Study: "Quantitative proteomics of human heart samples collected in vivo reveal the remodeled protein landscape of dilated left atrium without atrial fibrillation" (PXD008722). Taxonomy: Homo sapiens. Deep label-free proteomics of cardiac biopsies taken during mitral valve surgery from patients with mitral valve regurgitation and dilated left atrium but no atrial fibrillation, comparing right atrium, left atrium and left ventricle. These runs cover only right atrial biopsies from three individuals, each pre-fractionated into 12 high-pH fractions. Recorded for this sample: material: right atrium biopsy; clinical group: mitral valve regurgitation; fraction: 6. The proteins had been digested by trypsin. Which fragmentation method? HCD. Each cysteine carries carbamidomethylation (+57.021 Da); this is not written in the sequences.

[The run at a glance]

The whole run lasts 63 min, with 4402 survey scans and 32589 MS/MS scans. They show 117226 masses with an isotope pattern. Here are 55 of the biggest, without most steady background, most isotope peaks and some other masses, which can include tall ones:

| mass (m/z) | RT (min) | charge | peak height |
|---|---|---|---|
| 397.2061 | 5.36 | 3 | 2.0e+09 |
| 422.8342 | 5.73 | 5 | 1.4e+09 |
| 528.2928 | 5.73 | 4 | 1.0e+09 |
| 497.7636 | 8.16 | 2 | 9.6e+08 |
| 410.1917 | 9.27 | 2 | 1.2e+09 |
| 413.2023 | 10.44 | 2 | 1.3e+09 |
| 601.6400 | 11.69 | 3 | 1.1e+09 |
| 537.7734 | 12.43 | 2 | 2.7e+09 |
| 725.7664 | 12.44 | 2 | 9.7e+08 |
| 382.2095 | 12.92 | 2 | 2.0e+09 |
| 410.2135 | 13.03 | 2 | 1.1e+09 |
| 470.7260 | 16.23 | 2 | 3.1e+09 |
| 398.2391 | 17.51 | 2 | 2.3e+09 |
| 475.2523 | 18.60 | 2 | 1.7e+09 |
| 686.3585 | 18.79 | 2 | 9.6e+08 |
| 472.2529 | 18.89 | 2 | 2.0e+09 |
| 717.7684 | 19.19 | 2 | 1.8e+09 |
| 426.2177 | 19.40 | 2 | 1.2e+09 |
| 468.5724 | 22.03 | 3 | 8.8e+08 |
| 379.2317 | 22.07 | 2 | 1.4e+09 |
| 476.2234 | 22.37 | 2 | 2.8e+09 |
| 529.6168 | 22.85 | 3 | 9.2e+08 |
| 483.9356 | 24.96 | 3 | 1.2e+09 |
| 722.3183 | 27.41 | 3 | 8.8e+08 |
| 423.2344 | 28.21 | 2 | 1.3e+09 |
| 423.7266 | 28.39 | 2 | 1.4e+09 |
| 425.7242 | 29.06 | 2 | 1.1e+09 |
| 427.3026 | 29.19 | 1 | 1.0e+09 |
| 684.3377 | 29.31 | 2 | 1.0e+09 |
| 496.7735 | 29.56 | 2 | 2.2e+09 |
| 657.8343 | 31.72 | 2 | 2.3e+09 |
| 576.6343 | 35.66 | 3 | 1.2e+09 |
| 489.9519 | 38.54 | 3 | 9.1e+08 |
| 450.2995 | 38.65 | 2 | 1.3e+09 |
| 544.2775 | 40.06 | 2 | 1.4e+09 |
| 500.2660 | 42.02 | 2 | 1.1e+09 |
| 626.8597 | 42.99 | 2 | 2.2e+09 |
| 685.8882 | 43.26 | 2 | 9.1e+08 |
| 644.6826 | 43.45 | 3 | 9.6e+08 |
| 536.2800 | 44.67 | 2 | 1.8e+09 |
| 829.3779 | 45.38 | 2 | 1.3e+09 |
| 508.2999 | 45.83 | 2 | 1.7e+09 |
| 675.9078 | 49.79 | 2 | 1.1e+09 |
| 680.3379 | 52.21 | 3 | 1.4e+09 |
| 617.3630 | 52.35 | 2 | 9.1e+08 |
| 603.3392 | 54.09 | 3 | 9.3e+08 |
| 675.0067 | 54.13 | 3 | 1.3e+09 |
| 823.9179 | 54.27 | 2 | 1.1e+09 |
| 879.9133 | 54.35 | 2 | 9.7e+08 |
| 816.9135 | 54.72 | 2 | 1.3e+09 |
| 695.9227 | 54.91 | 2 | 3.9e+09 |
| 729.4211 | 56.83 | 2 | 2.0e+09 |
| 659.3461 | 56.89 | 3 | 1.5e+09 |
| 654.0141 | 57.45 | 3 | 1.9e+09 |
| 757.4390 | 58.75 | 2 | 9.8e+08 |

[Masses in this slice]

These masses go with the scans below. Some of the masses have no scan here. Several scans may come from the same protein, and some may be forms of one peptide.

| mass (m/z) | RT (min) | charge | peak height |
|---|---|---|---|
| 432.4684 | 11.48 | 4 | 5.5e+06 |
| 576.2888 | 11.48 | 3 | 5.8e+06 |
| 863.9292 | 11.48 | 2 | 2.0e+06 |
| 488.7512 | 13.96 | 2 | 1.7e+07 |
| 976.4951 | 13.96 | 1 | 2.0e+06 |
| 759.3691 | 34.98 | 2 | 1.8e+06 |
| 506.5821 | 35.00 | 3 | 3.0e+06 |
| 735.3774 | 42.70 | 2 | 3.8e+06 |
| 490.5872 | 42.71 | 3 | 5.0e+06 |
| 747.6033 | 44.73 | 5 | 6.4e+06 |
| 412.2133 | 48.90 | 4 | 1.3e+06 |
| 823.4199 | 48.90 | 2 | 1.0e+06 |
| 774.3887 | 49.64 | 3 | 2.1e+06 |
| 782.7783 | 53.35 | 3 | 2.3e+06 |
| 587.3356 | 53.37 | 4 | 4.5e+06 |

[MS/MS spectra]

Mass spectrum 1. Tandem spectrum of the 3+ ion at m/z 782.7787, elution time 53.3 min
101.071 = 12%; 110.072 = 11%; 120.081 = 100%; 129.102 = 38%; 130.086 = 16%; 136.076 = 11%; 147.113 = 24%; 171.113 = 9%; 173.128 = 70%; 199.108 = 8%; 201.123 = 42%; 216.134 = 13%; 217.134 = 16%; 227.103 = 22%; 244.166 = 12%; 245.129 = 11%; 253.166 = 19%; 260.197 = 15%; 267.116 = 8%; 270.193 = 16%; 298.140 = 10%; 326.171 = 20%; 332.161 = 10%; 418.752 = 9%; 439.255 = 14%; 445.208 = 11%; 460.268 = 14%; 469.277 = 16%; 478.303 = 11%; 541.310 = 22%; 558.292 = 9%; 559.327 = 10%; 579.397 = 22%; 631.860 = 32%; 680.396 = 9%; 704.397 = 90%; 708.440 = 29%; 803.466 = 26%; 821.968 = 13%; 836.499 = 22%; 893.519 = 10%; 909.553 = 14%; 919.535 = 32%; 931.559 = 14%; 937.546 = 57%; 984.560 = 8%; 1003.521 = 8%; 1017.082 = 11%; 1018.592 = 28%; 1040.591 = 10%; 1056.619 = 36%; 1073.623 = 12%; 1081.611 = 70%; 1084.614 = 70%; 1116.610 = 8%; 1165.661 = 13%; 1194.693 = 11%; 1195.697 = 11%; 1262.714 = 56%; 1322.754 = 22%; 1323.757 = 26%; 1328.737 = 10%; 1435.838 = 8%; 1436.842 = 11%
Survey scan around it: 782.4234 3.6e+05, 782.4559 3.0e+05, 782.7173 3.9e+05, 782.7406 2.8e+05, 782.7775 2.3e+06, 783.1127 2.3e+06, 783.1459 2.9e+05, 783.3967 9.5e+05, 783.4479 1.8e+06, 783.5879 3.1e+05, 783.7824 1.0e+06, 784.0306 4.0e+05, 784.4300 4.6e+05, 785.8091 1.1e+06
Fragment annotation: y1 (147.113); y2 (260.197); y4 (478.303); y6 (704.397); y7 (803.466); y8 (931.559); y9 (1018.592); y10 (1165.661); y11 (1262.714); y11(2+) (631.860); b2 (270.193); b5 (579.397); b6 (708.440); b7 (836.499); b7(2+) (418.752); b8 (937.546); b8(2+) (469.277); b9 (1084.614); b11 (1328.737); b14(2+) (821.968); y1-H2O (129.102); y1-NH3 (130.086); b2-NH3 (253.166); b8-H2O (919.535); b8-H2O(2+) (460.268); a8 (909.553); a9 (1056.619); int. PE-CO (199.108); int. SK (216.134); int. FP-CO (217.134); int. PE (227.103); int. FP (245.129); int. PEA (298.140); int. VPE (326.171); int. PFS (332.161); int. PVIE (439.255); int. PEAF (445.208); int. PEAFL (558.292); int. PFSKV (559.327); imm Q (101.071); imm F (120.081)
Proposed peptide: IRPVIEQTFPFSKVPEAFLK (0.99)
From: NAD(P)H oxidoreductase RTN4IP1, mitochondrial (RTN4IP1, Q8WWV3)

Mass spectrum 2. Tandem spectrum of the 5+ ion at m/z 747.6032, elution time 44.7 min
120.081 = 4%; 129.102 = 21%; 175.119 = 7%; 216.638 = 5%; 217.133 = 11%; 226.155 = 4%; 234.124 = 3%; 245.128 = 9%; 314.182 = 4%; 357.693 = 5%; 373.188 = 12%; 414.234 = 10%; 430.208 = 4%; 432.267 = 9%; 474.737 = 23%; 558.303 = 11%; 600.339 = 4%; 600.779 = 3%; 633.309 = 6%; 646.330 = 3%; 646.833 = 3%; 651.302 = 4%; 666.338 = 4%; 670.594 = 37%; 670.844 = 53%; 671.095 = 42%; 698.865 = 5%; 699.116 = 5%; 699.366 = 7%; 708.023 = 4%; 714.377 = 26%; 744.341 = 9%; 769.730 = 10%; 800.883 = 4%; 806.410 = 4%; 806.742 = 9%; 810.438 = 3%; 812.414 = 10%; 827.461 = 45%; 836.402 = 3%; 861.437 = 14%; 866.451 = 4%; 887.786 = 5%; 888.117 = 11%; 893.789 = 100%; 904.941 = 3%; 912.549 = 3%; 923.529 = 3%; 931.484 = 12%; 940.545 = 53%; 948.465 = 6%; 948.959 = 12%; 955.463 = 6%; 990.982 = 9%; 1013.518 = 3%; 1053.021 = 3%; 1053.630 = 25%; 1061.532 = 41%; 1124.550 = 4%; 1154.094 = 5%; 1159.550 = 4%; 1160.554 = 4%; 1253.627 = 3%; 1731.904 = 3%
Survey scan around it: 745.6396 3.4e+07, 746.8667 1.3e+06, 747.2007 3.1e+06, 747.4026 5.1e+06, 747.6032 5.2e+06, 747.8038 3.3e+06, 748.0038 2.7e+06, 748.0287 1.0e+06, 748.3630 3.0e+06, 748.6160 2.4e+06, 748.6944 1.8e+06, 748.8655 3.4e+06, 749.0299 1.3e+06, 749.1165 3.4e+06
Fragment annotation: y1 (175.119); y3 (432.267); y3(2+) (216.638); y8 (948.465); y8(2+) (474.737); y10(2+) (600.779); y11(2+) (651.302); y12(2+) (744.341); y13(2+) (800.883); y14(2+) (836.402); y16(2+) (948.959); y18(2+) (1061.532); y18(3+) (708.023); y20(2+) (1154.094); y20(3+) (769.730); y21(3+) (812.414); y22(3+) (861.437); y23(3+) (893.789); y24(3+) (931.484); b6 (600.339); b7 (714.377); b7(2+) (357.693); b8 (827.461); b8(2+) (414.234); b9 (940.545); b10 (1053.630); y18-NH3(2+) (1053.021); b8-NH3 (810.438); a9 (912.549); int. PF-CO (217.133); int. KP (226.155); int. PF (245.128); int. QGK (314.182); int. PFQ (373.188); int. PFQG (430.208); int. PFQGK (558.303); imm F (120.081)
Proposed peptide: KVGDTVNLLIPFQGKPKPQAIWTHDGCALDTRR isolated at M+2 (0.99)
From: Myosin-binding protein H-like (MYBPHL, A2RUH7)

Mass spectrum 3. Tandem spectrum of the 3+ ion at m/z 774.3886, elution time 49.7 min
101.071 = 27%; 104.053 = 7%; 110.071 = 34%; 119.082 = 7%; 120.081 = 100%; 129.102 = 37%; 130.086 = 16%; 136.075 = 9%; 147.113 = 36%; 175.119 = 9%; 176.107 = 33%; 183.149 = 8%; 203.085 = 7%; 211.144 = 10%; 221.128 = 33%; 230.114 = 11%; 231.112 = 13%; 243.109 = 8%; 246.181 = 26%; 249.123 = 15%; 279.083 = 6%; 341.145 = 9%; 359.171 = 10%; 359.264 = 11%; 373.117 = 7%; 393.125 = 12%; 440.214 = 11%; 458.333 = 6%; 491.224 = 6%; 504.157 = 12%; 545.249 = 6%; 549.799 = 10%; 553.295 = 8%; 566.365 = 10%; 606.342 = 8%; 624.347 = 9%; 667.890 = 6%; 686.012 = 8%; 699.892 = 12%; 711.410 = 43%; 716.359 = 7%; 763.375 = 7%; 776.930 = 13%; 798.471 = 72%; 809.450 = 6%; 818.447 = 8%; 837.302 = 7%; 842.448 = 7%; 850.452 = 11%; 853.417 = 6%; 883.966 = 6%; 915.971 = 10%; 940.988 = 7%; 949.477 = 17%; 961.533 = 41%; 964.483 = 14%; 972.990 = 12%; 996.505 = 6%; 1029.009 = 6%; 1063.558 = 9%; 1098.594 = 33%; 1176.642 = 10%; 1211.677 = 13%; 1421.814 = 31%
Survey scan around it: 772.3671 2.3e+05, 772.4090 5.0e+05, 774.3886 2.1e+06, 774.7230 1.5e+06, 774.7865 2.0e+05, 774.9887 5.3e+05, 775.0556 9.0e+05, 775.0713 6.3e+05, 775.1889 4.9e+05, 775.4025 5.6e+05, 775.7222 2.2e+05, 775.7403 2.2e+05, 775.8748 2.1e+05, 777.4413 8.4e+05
Fragment annotation: y1 (147.113); y2 (246.181); y3 (359.264); y4 (458.333); y7 (798.471); y8 (961.533); y9 (1098.594); y9(2+) (549.799); y10 (1211.677); y10(2+) (606.342); y12 (1421.814); y12(2+) (711.410); y13(2+) (776.930); y14(2+) (850.452); y15(2+) (915.971); y16(2+) (972.990); b2 (249.123); b4 (491.224); y1-H2O (129.102); y1-NH3 (130.086); y14-CH4SO(2+) (818.447); y15-CH4SO(2+) (883.966); y16-CH4SO(2+) (940.988); y16-NH3(2+) (964.483); b2-H2O (231.112); b3-H2O (359.171); a2 (221.128); int. PI-CO (183.149); int. PI (211.144); int. TQ (230.114); int. QN (243.109); int. MM[Oxidation] (279.083); int. PNE (341.145); int. NMM[Oxidation] (393.125); int. PNEV (440.214); int. PNEVI (553.295); int. PIIHY (624.347); imm Q (101.071); imm M (104.053); imm H (110.071); imm F (120.081); imm Y (136.075)
Proposed peptide: FTQNMM[Oxidation]MPIIHYPNEVIVK (0.55); else FTQNM[Oxidation]MMPIIHYPNEVIVK (0.40)
Positional isomers that this scan does not fully resolve.
From: NAD(P)H oxidoreductase RTN4IP1, mitochondrial (RTN4IP1, Q8WWV3)

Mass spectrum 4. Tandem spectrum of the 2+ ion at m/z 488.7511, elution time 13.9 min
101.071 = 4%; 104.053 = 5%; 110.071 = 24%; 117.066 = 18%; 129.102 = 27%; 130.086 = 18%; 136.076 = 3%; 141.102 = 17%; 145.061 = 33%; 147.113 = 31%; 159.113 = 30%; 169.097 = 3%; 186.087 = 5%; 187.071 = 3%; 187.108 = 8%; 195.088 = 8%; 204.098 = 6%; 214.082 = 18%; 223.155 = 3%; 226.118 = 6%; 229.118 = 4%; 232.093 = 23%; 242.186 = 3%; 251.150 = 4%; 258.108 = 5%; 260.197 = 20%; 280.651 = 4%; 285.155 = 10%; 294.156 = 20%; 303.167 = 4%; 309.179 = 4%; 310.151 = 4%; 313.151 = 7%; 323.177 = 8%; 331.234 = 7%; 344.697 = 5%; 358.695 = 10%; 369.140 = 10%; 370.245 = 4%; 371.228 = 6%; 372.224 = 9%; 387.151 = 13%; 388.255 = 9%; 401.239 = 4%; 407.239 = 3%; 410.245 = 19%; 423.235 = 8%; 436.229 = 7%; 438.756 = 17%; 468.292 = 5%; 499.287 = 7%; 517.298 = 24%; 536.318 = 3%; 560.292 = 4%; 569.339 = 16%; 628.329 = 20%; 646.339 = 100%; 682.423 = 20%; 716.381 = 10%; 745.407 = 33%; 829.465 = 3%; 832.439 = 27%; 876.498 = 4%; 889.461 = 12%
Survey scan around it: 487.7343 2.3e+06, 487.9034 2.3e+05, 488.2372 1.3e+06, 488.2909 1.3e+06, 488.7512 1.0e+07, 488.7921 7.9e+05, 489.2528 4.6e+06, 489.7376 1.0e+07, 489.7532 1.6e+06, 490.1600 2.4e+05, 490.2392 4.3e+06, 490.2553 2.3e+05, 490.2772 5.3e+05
Fragment annotation: y1 (147.113); y2 (260.197); y3 (388.255); y4 (517.298); y5 (646.339); y6 (745.407); y7 (832.439); y8 (889.461); b2 (145.061); b3 (232.093); y1-H2O (129.102); y1-NH3 (130.086); y2-H2O (242.186); y3-H2O (370.245); y3-NH3 (371.228); y4-H2O (499.287); y5-H2O (628.329); y8-H2O(2+) (436.229); b3-H2O (214.082); b4-H2O (313.151); a2 (117.066); a3 (204.098); int. SV-CO (159.113); int. SV-H2O (169.097); int. SV (187.108); int. VE (229.118); int. EQ (258.108); int. EEQ-H2O (369.140); int. EEQ (387.151); imm Q (101.071)
Proposed peptide: SGSVEEQLK (0.99)
From: NAD(P)H oxidoreductase RTN4IP1, mitochondrial (RTN4IP1, Q8WWV3)

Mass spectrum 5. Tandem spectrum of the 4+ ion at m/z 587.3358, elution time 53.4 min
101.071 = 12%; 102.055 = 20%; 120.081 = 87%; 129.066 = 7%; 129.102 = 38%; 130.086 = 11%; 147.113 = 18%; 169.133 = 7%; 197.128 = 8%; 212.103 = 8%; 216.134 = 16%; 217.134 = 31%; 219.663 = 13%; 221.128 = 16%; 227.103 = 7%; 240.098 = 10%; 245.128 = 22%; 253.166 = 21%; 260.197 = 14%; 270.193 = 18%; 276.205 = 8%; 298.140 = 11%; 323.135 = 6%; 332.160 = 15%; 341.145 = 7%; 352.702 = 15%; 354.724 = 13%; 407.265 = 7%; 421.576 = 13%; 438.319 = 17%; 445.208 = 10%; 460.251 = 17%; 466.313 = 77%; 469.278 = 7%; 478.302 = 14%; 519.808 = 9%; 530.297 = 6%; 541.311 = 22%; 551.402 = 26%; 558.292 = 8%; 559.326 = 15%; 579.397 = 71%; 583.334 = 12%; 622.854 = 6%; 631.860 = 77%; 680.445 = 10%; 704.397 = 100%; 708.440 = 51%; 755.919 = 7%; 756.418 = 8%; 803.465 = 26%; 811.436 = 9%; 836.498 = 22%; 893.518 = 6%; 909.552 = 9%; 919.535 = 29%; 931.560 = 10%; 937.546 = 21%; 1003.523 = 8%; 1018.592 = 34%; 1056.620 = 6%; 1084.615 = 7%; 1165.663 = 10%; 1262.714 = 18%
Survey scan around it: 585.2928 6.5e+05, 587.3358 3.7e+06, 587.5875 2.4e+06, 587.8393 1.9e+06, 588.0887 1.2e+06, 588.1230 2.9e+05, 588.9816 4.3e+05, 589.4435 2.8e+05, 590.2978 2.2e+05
The same neutral mass as scan 1, in a different charge state and at about the same time. Shared peaks include that scan's y4, y6, y7, y8, y9, y10, y11 and y11(2+).
Fragment annotation: y1 (147.113); y2 (260.197); y3 (407.265); y4 (478.302); y6 (704.397); y6(2+) (352.702); y7 (803.465); y8 (931.560); y9 (1018.592); y10 (1165.663); y10(2+) (583.334); y11 (1262.714); y11(2+) (631.860); y11(3+) (421.576); y13(2+) (755.919); b2 (270.193); b4 (466.313); b5 (579.397); b6 (708.440); b6(2+) (354.724); b7 (836.498); b8 (937.546); b8(2+) (469.278); b9 (1084.615); y1-H2O (129.102); y1-NH3 (130.086); y11-H2O(2+) (622.854); y14-NH3(2+) (811.436); b2-NH3 (253.166); b8-H2O (919.535); a4 (438.319); a5 (551.402); a6 (680.445); a8 (909.552); a9 (1056.620); int. PV-CO (169.133); int. PV (197.128); int. SK (216.134); int. FP-CO (217.134); int. PE (227.103); int. FP (245.128); int. PEA (298.140); int. PFS (332.160); int. PEAF (445.208); int. PEAFL (558.292); int. PFSKV (559.326); imm Q (101.071); imm E (102.055); imm F (120.081); y13(2+)+i (756.418)
Proposed peptide: IRPVIEQTFPFSKVPEAFLK (0.99)
From: NAD(P)H oxidoreductase RTN4IP1, mitochondrial (RTN4IP1, Q8WWV3)

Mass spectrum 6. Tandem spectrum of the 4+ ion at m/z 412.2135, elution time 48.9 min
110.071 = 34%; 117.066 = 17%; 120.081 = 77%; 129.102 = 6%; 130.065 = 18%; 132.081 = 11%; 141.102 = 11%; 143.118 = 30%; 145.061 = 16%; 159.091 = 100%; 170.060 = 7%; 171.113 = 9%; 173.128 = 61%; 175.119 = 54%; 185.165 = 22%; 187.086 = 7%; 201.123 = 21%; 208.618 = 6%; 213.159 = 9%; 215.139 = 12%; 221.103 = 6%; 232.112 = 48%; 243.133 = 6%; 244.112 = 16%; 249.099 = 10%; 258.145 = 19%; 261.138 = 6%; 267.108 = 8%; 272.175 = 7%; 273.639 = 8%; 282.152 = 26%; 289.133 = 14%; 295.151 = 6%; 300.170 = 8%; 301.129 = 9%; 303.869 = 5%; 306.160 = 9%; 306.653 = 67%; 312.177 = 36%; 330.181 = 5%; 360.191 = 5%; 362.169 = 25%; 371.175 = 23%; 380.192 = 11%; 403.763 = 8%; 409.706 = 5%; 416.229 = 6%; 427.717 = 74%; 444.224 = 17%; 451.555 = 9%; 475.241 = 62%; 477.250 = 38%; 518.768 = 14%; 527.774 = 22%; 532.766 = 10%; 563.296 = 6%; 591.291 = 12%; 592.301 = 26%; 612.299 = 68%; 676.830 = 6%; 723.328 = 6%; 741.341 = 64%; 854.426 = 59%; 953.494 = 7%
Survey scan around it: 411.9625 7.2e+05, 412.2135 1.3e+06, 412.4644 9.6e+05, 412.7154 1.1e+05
Fragment annotation: y1 (175.119); y2 (312.177); y3 (475.241); y4 (612.299); y4(2+) (306.653); y5 (741.341); y5(2+) (371.175); y6 (854.426); y6(2+) (427.717); y7 (953.494); y7(2+) (477.250); y8(2+) (527.774); b2 (145.061); b3 (258.145); b4 (444.224); b5 (591.291); y2-NH3 (295.151); y5-H2O (723.328); y5-H2O(2+) (362.169); y8-H2O(2+) (518.768); y9-H2O(2+) (592.301); a2 (117.066); a4 (416.229); a5 (563.296); int. GL-CO (143.118); int. GL (171.113); int. TV-CO (173.128); int. VL-CO (185.165); int. TV (201.123); int. VL (213.159); int. LE-CO (215.139); int. LE (243.133); int. EH-H2O (249.099); int. EH (267.108); int. LW-CO (272.175); int. LW (300.170); int. HY (301.129); int. LEH (380.192); imm H (110.071); imm F (120.081); imm W (159.091)
Proposed peptide: SGLWFTVLEHYHR isolated at M+1 (0.99)
From: Myosin-binding protein H-like (MYBPHL, A2RUH7)

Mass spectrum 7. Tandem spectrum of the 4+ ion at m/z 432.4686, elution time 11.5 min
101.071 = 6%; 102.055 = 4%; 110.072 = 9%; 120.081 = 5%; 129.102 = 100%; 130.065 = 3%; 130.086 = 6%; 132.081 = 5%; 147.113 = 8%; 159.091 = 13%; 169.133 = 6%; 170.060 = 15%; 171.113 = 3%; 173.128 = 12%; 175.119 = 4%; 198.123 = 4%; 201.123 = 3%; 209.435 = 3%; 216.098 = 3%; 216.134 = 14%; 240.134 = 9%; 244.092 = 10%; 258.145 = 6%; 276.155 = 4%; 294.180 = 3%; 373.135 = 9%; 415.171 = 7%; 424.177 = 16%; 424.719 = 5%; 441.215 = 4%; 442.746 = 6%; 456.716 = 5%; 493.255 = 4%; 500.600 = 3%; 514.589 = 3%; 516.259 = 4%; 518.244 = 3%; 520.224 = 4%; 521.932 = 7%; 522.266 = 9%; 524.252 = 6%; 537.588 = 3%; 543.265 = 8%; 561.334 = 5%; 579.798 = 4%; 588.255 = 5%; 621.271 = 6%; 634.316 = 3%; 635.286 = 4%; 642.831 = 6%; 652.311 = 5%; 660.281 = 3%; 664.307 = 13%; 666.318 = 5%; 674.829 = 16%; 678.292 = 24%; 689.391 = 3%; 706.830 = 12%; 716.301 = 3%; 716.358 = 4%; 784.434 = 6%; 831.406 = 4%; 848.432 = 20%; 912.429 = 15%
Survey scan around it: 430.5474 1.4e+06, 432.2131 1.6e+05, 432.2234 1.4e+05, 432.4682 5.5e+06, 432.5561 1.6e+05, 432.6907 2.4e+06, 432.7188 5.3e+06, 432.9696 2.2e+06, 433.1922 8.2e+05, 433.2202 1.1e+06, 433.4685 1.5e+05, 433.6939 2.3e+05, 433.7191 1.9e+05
Fragment annotation: y1 (147.113); y2 (294.180); y3 (441.215); y4 (588.255); y5 (716.301); y7 (912.429); y7(2+) (456.716); y11(2+) (706.830); y13(3+) (543.265); y1-H2O (129.102); y1-NH3 (130.086); y4-CH4SO (524.252); y5-CH4SO (652.311); y7-CH4SO (848.432); y7-CH4SO(2+) (424.719); y11-CH4SO(2+) (674.829); imm Q (101.071); imm E (102.055); imm F (120.081)
Proposed peptide: VSKNEEKPVQM[Oxidation]M[Oxidation]FK (0.90)
From: Serpin B6 (SERPINB6, P35237)

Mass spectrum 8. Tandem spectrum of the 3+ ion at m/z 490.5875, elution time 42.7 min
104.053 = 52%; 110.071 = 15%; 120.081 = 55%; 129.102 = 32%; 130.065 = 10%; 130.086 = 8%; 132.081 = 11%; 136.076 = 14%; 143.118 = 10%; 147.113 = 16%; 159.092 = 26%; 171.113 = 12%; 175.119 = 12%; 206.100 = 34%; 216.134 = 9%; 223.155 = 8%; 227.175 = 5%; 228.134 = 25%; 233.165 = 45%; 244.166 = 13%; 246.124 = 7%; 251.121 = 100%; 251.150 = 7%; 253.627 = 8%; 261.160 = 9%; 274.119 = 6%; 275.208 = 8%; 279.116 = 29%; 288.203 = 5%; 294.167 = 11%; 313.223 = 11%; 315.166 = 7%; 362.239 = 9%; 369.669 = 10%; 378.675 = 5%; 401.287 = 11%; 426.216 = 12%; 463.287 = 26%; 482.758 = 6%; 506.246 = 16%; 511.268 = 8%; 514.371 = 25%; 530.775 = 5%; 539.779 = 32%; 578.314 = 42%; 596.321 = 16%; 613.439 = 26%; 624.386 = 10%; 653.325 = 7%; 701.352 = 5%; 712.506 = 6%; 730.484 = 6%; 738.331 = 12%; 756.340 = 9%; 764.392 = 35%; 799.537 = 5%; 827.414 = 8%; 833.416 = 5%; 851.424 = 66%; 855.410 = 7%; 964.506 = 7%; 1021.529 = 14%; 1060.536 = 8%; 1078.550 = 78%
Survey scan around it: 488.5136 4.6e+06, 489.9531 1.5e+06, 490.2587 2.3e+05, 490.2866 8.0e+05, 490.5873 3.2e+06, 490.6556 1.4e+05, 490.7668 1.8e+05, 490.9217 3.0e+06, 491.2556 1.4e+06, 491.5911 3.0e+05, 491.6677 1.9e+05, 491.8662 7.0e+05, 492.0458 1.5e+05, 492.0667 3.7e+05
Fragment annotation: y1 (147.113); y2 (275.208); y3 (362.239); y4 (463.287); y5 (578.314); y6 (764.392); y7 (851.424); y7(2+) (426.216); y8 (964.506); y8(2+) (482.758); y9 (1021.529); y9(2+) (511.268); y10 (1078.550); y10(2+) (539.779); y11(2+) (596.321); b2 (279.116); b5 (506.246); y1-H2O (129.102); y1-NH3 (130.086); y7-H2O (833.416); y10-H2O (1060.536); y10-H2O(2+) (530.775); a2 (251.121); int. IG-CO (143.118); int. IG (171.113); int. SK (216.134); int. IGG (228.134); int. FI-CO (233.165); int. SW-CO (246.124); int. FI (261.160); int. SW (274.119); int. GGLS (315.166); imm M (104.053); imm F (120.081); imm W (159.092)
Proposed peptide: MFIGGLSWDTSKK (0.99)
From: Heterogeneous nuclear ribonucleoprotein D-like (HNRNPDL, O14979)

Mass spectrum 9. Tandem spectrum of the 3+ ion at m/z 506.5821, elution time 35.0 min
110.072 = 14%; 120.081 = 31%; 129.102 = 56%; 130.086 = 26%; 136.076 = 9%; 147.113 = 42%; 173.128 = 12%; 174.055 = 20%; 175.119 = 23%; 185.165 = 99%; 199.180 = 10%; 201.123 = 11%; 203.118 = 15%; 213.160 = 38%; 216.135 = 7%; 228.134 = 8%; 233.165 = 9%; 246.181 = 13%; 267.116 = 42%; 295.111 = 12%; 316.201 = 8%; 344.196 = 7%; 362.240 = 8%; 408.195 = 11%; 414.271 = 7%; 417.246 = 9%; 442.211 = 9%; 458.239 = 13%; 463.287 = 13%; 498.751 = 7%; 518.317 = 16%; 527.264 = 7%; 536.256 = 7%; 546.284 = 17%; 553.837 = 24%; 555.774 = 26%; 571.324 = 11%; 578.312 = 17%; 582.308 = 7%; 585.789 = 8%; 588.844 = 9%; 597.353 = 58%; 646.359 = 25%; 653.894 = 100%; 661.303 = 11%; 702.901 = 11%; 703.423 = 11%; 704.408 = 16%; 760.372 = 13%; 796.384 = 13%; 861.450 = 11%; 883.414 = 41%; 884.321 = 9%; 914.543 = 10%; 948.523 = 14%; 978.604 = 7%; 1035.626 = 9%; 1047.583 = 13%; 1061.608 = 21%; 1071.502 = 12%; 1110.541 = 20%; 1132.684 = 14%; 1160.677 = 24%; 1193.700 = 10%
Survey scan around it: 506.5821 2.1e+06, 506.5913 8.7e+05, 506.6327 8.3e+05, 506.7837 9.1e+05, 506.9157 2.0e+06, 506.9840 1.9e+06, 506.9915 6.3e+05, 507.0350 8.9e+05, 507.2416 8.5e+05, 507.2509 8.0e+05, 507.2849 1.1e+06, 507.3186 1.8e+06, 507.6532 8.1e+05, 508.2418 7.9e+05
Against scan 8, this peptide measures about 47.98 Da heavier. Recurring here: scan 8's y1, y3, y4 and y5.
Fragment annotation: y1 (147.113); y3 (362.240); y4 (463.287); y5 (578.312); y6 (796.384); y7 (883.414); y7(2+) (442.211); y8(2+) (498.751); y9(2+) (527.264); y10 (1110.541); y10(2+) (555.774); b2 (295.111); b3 (408.195); y1-H2O (129.102); y1-NH3 (130.086); b3-CH4SO (344.196); b5-CH4SO (458.239); b6-CH4SO (571.324); a2 (267.116); int. IGG (228.134); imm F (120.081)
Proposed peptide: M[Oxidation]FIGGLSW[Dioxidation]DTSKK (0.90)
From: Heterogeneous nuclear ribonucleoprotein D-like (HNRNPDL, O14979)

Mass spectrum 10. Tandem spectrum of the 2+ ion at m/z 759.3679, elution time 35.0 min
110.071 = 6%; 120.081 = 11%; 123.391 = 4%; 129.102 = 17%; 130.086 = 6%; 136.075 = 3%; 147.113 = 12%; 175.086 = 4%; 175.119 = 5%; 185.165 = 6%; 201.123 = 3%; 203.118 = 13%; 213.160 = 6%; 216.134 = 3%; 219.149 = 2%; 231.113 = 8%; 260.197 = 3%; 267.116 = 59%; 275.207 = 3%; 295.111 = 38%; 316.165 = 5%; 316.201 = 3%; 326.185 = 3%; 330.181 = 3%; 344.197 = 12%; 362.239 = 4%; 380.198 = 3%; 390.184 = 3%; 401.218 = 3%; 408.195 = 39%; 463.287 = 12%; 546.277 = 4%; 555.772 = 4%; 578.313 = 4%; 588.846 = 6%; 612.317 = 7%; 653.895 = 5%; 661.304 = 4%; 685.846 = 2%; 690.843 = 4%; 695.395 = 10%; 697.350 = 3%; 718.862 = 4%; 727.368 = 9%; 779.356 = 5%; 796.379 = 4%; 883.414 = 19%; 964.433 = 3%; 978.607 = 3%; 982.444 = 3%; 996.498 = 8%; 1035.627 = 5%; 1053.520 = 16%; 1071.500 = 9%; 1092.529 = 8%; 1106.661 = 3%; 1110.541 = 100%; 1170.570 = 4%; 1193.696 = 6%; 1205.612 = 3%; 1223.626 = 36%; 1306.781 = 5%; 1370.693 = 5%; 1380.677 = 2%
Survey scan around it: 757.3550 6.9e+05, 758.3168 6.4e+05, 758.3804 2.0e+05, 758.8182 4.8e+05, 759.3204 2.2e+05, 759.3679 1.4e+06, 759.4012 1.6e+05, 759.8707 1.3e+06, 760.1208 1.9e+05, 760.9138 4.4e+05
Same neutral mass as scan 9, in a different charge state and at about the same time. Recurring here: that scan's y1, y3, y4, y5, y6, y7, y10 and y10(2+).
Fragment annotation: y1 (147.113); y2 (275.207); y3 (362.239); y4 (463.287); y5 (578.313); y6 (796.379); y7 (883.414); y8 (996.498); y9 (1053.520); y10 (1110.541); y10(2+) (555.772); y11 (1223.626); y11(2+) (612.317); y12 (1370.693); y12(2+) (685.846); b2 (295.111); b3 (408.195); y1-H2O (129.102); y1-NH3 (130.086); y6-NH3 (779.356); y10-H2O (1092.529); y11-H2O (1205.612); b2-CH4SO (231.113); b3-CH4SO (344.197); b3-H2O (390.184); b4-CH4SO (401.218); a2 (267.116); a3 (380.198); prec-CH4SO(2+) (727.368); int. LS (201.123); int. SK (216.134); imm F (120.081)
Proposed peptide: M[Oxidation]FIGGLSW[Dioxidation]DTSKK (0.90)
From: Heterogeneous nuclear ribonucleoprotein D-like (HNRNPDL, O14979)

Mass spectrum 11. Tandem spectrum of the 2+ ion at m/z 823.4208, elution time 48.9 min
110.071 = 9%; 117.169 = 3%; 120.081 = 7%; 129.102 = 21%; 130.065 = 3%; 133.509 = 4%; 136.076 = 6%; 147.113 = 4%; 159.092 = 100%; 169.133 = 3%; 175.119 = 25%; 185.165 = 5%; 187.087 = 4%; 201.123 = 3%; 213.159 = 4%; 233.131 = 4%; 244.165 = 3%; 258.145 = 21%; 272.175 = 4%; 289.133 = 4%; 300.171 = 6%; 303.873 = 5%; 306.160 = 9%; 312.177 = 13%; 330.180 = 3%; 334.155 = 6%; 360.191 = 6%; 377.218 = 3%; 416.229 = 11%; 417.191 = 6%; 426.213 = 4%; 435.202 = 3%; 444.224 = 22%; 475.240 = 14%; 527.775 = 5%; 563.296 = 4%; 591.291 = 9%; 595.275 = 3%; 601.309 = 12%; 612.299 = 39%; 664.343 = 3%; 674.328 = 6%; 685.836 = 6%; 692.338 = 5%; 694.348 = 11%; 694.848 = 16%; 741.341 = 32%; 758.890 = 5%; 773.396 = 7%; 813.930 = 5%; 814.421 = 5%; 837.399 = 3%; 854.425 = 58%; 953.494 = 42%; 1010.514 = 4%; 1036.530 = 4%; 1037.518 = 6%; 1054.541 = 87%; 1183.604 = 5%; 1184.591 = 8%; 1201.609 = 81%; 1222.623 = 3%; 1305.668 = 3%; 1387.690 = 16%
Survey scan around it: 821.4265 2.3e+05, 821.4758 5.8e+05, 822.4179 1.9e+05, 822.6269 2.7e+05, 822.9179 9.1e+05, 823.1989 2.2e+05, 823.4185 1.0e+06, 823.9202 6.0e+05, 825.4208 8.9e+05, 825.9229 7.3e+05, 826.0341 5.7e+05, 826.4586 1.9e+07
Fragment annotation: y1 (175.119); y2 (312.177); y3 (475.240); y4 (612.299); y5 (741.341); y6 (854.425); y7 (953.494); y8 (1054.541); y8(2+) (527.775); y9 (1201.609); y9(2+) (601.309); y10 (1387.690); y10(2+) (694.348); b3 (258.145); b4 (444.224); b5 (591.291); b6 (692.338); y4-NH3 (595.275); y6-NH3 (837.399); y8-H2O (1036.530); y8-NH3 (1037.518); y9-H2O (1183.604); y9-NH3 (1184.591); y10-NH3(2+) (685.836); b4-H2O (426.213); b6-H2O (674.328); b7-H2O (773.396); a4 (416.229); a5 (563.296); a6 (664.343); int. VL-CO (185.165); int. TV (201.123); int. VL (213.159); int. LW-CO (272.175); int. LW (300.171); int. WF-CO (306.160); int. WF (334.155); int. WFT-H2O (417.191); int. WFT (435.202); imm H (110.071); imm F (120.081); imm Y (136.076); imm W (159.092); y10(2+)+i (694.848)
Proposed peptide: SGLWFTVLEHYHR isolated at M+1 (0.99)
From: Myosin-binding protein H-like (MYBPHL, A2RUH7)

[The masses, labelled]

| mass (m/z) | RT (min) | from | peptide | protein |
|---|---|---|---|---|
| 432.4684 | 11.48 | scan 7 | VSKNEEKPVQM[Oxidation]M[Oxidation]FK | SERPINB6 |
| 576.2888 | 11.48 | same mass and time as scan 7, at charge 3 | VSKNEEKPVQM[Oxidation]M[Oxidation]FK | SERPINB6 |
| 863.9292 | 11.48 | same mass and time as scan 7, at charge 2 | VSKNEEKPVQM[Oxidation]M[Oxidation]FK | SERPINB6 |
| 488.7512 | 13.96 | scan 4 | SGSVEEQLK | RTN4IP1 |
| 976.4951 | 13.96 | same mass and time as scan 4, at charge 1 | SGSVEEQLK | RTN4IP1 |
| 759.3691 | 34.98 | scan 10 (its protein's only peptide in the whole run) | M[Oxidation]FIGGLSW[Dioxidation]DTSKK | HNRNPDL (rests on one peptide) |
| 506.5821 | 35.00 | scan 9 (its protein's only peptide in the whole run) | M[Oxidation]FIGGLSW[Dioxidation]DTSKK | HNRNPDL (rests on one peptide) |
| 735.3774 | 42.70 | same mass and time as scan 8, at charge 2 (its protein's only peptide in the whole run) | MFIGGLSWDTSKK | HNRNPDL (rests on one peptide) |
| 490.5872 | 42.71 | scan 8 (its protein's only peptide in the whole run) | MFIGGLSWDTSKK | HNRNPDL (rests on one peptide) |
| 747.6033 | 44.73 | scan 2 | KVGDTVNLLIPFQGKPKPQAIWTHDGCALDTRR isolated at M+2 | MYBPHL |
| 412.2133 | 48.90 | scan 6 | SGLWFTVLEHYHR isolated at M+1 | MYBPHL |
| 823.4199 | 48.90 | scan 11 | SGLWFTVLEHYHR isolated at M+1 | MYBPHL |
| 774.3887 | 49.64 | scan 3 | FTQNMM[Oxidation]MPIIHYPNEVIVK (site uncertain) | RTN4IP1 |
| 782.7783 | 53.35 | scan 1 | IRPVIEQTFPFSKVPEAFLK | RTN4IP1 |
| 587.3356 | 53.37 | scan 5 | IRPVIEQTFPFSKVPEAFLK | RTN4IP1 |

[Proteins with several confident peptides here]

- Scans 1, 3, 4 and 5: 3 peptides of NAD(P)H oxidoreductase RTN4IP1, mitochondrial (RTN4IP1, Q8WWV3). These scans cover residues 59-77, 257-265 and 362-381 of its 396 residues.
- Scans 2, 6 and 11: 2 peptides of Myosin-binding protein H-like (MYBPHL, A2RUH7). These scans cover residues 66-98 and 189-201 of its 354 residues.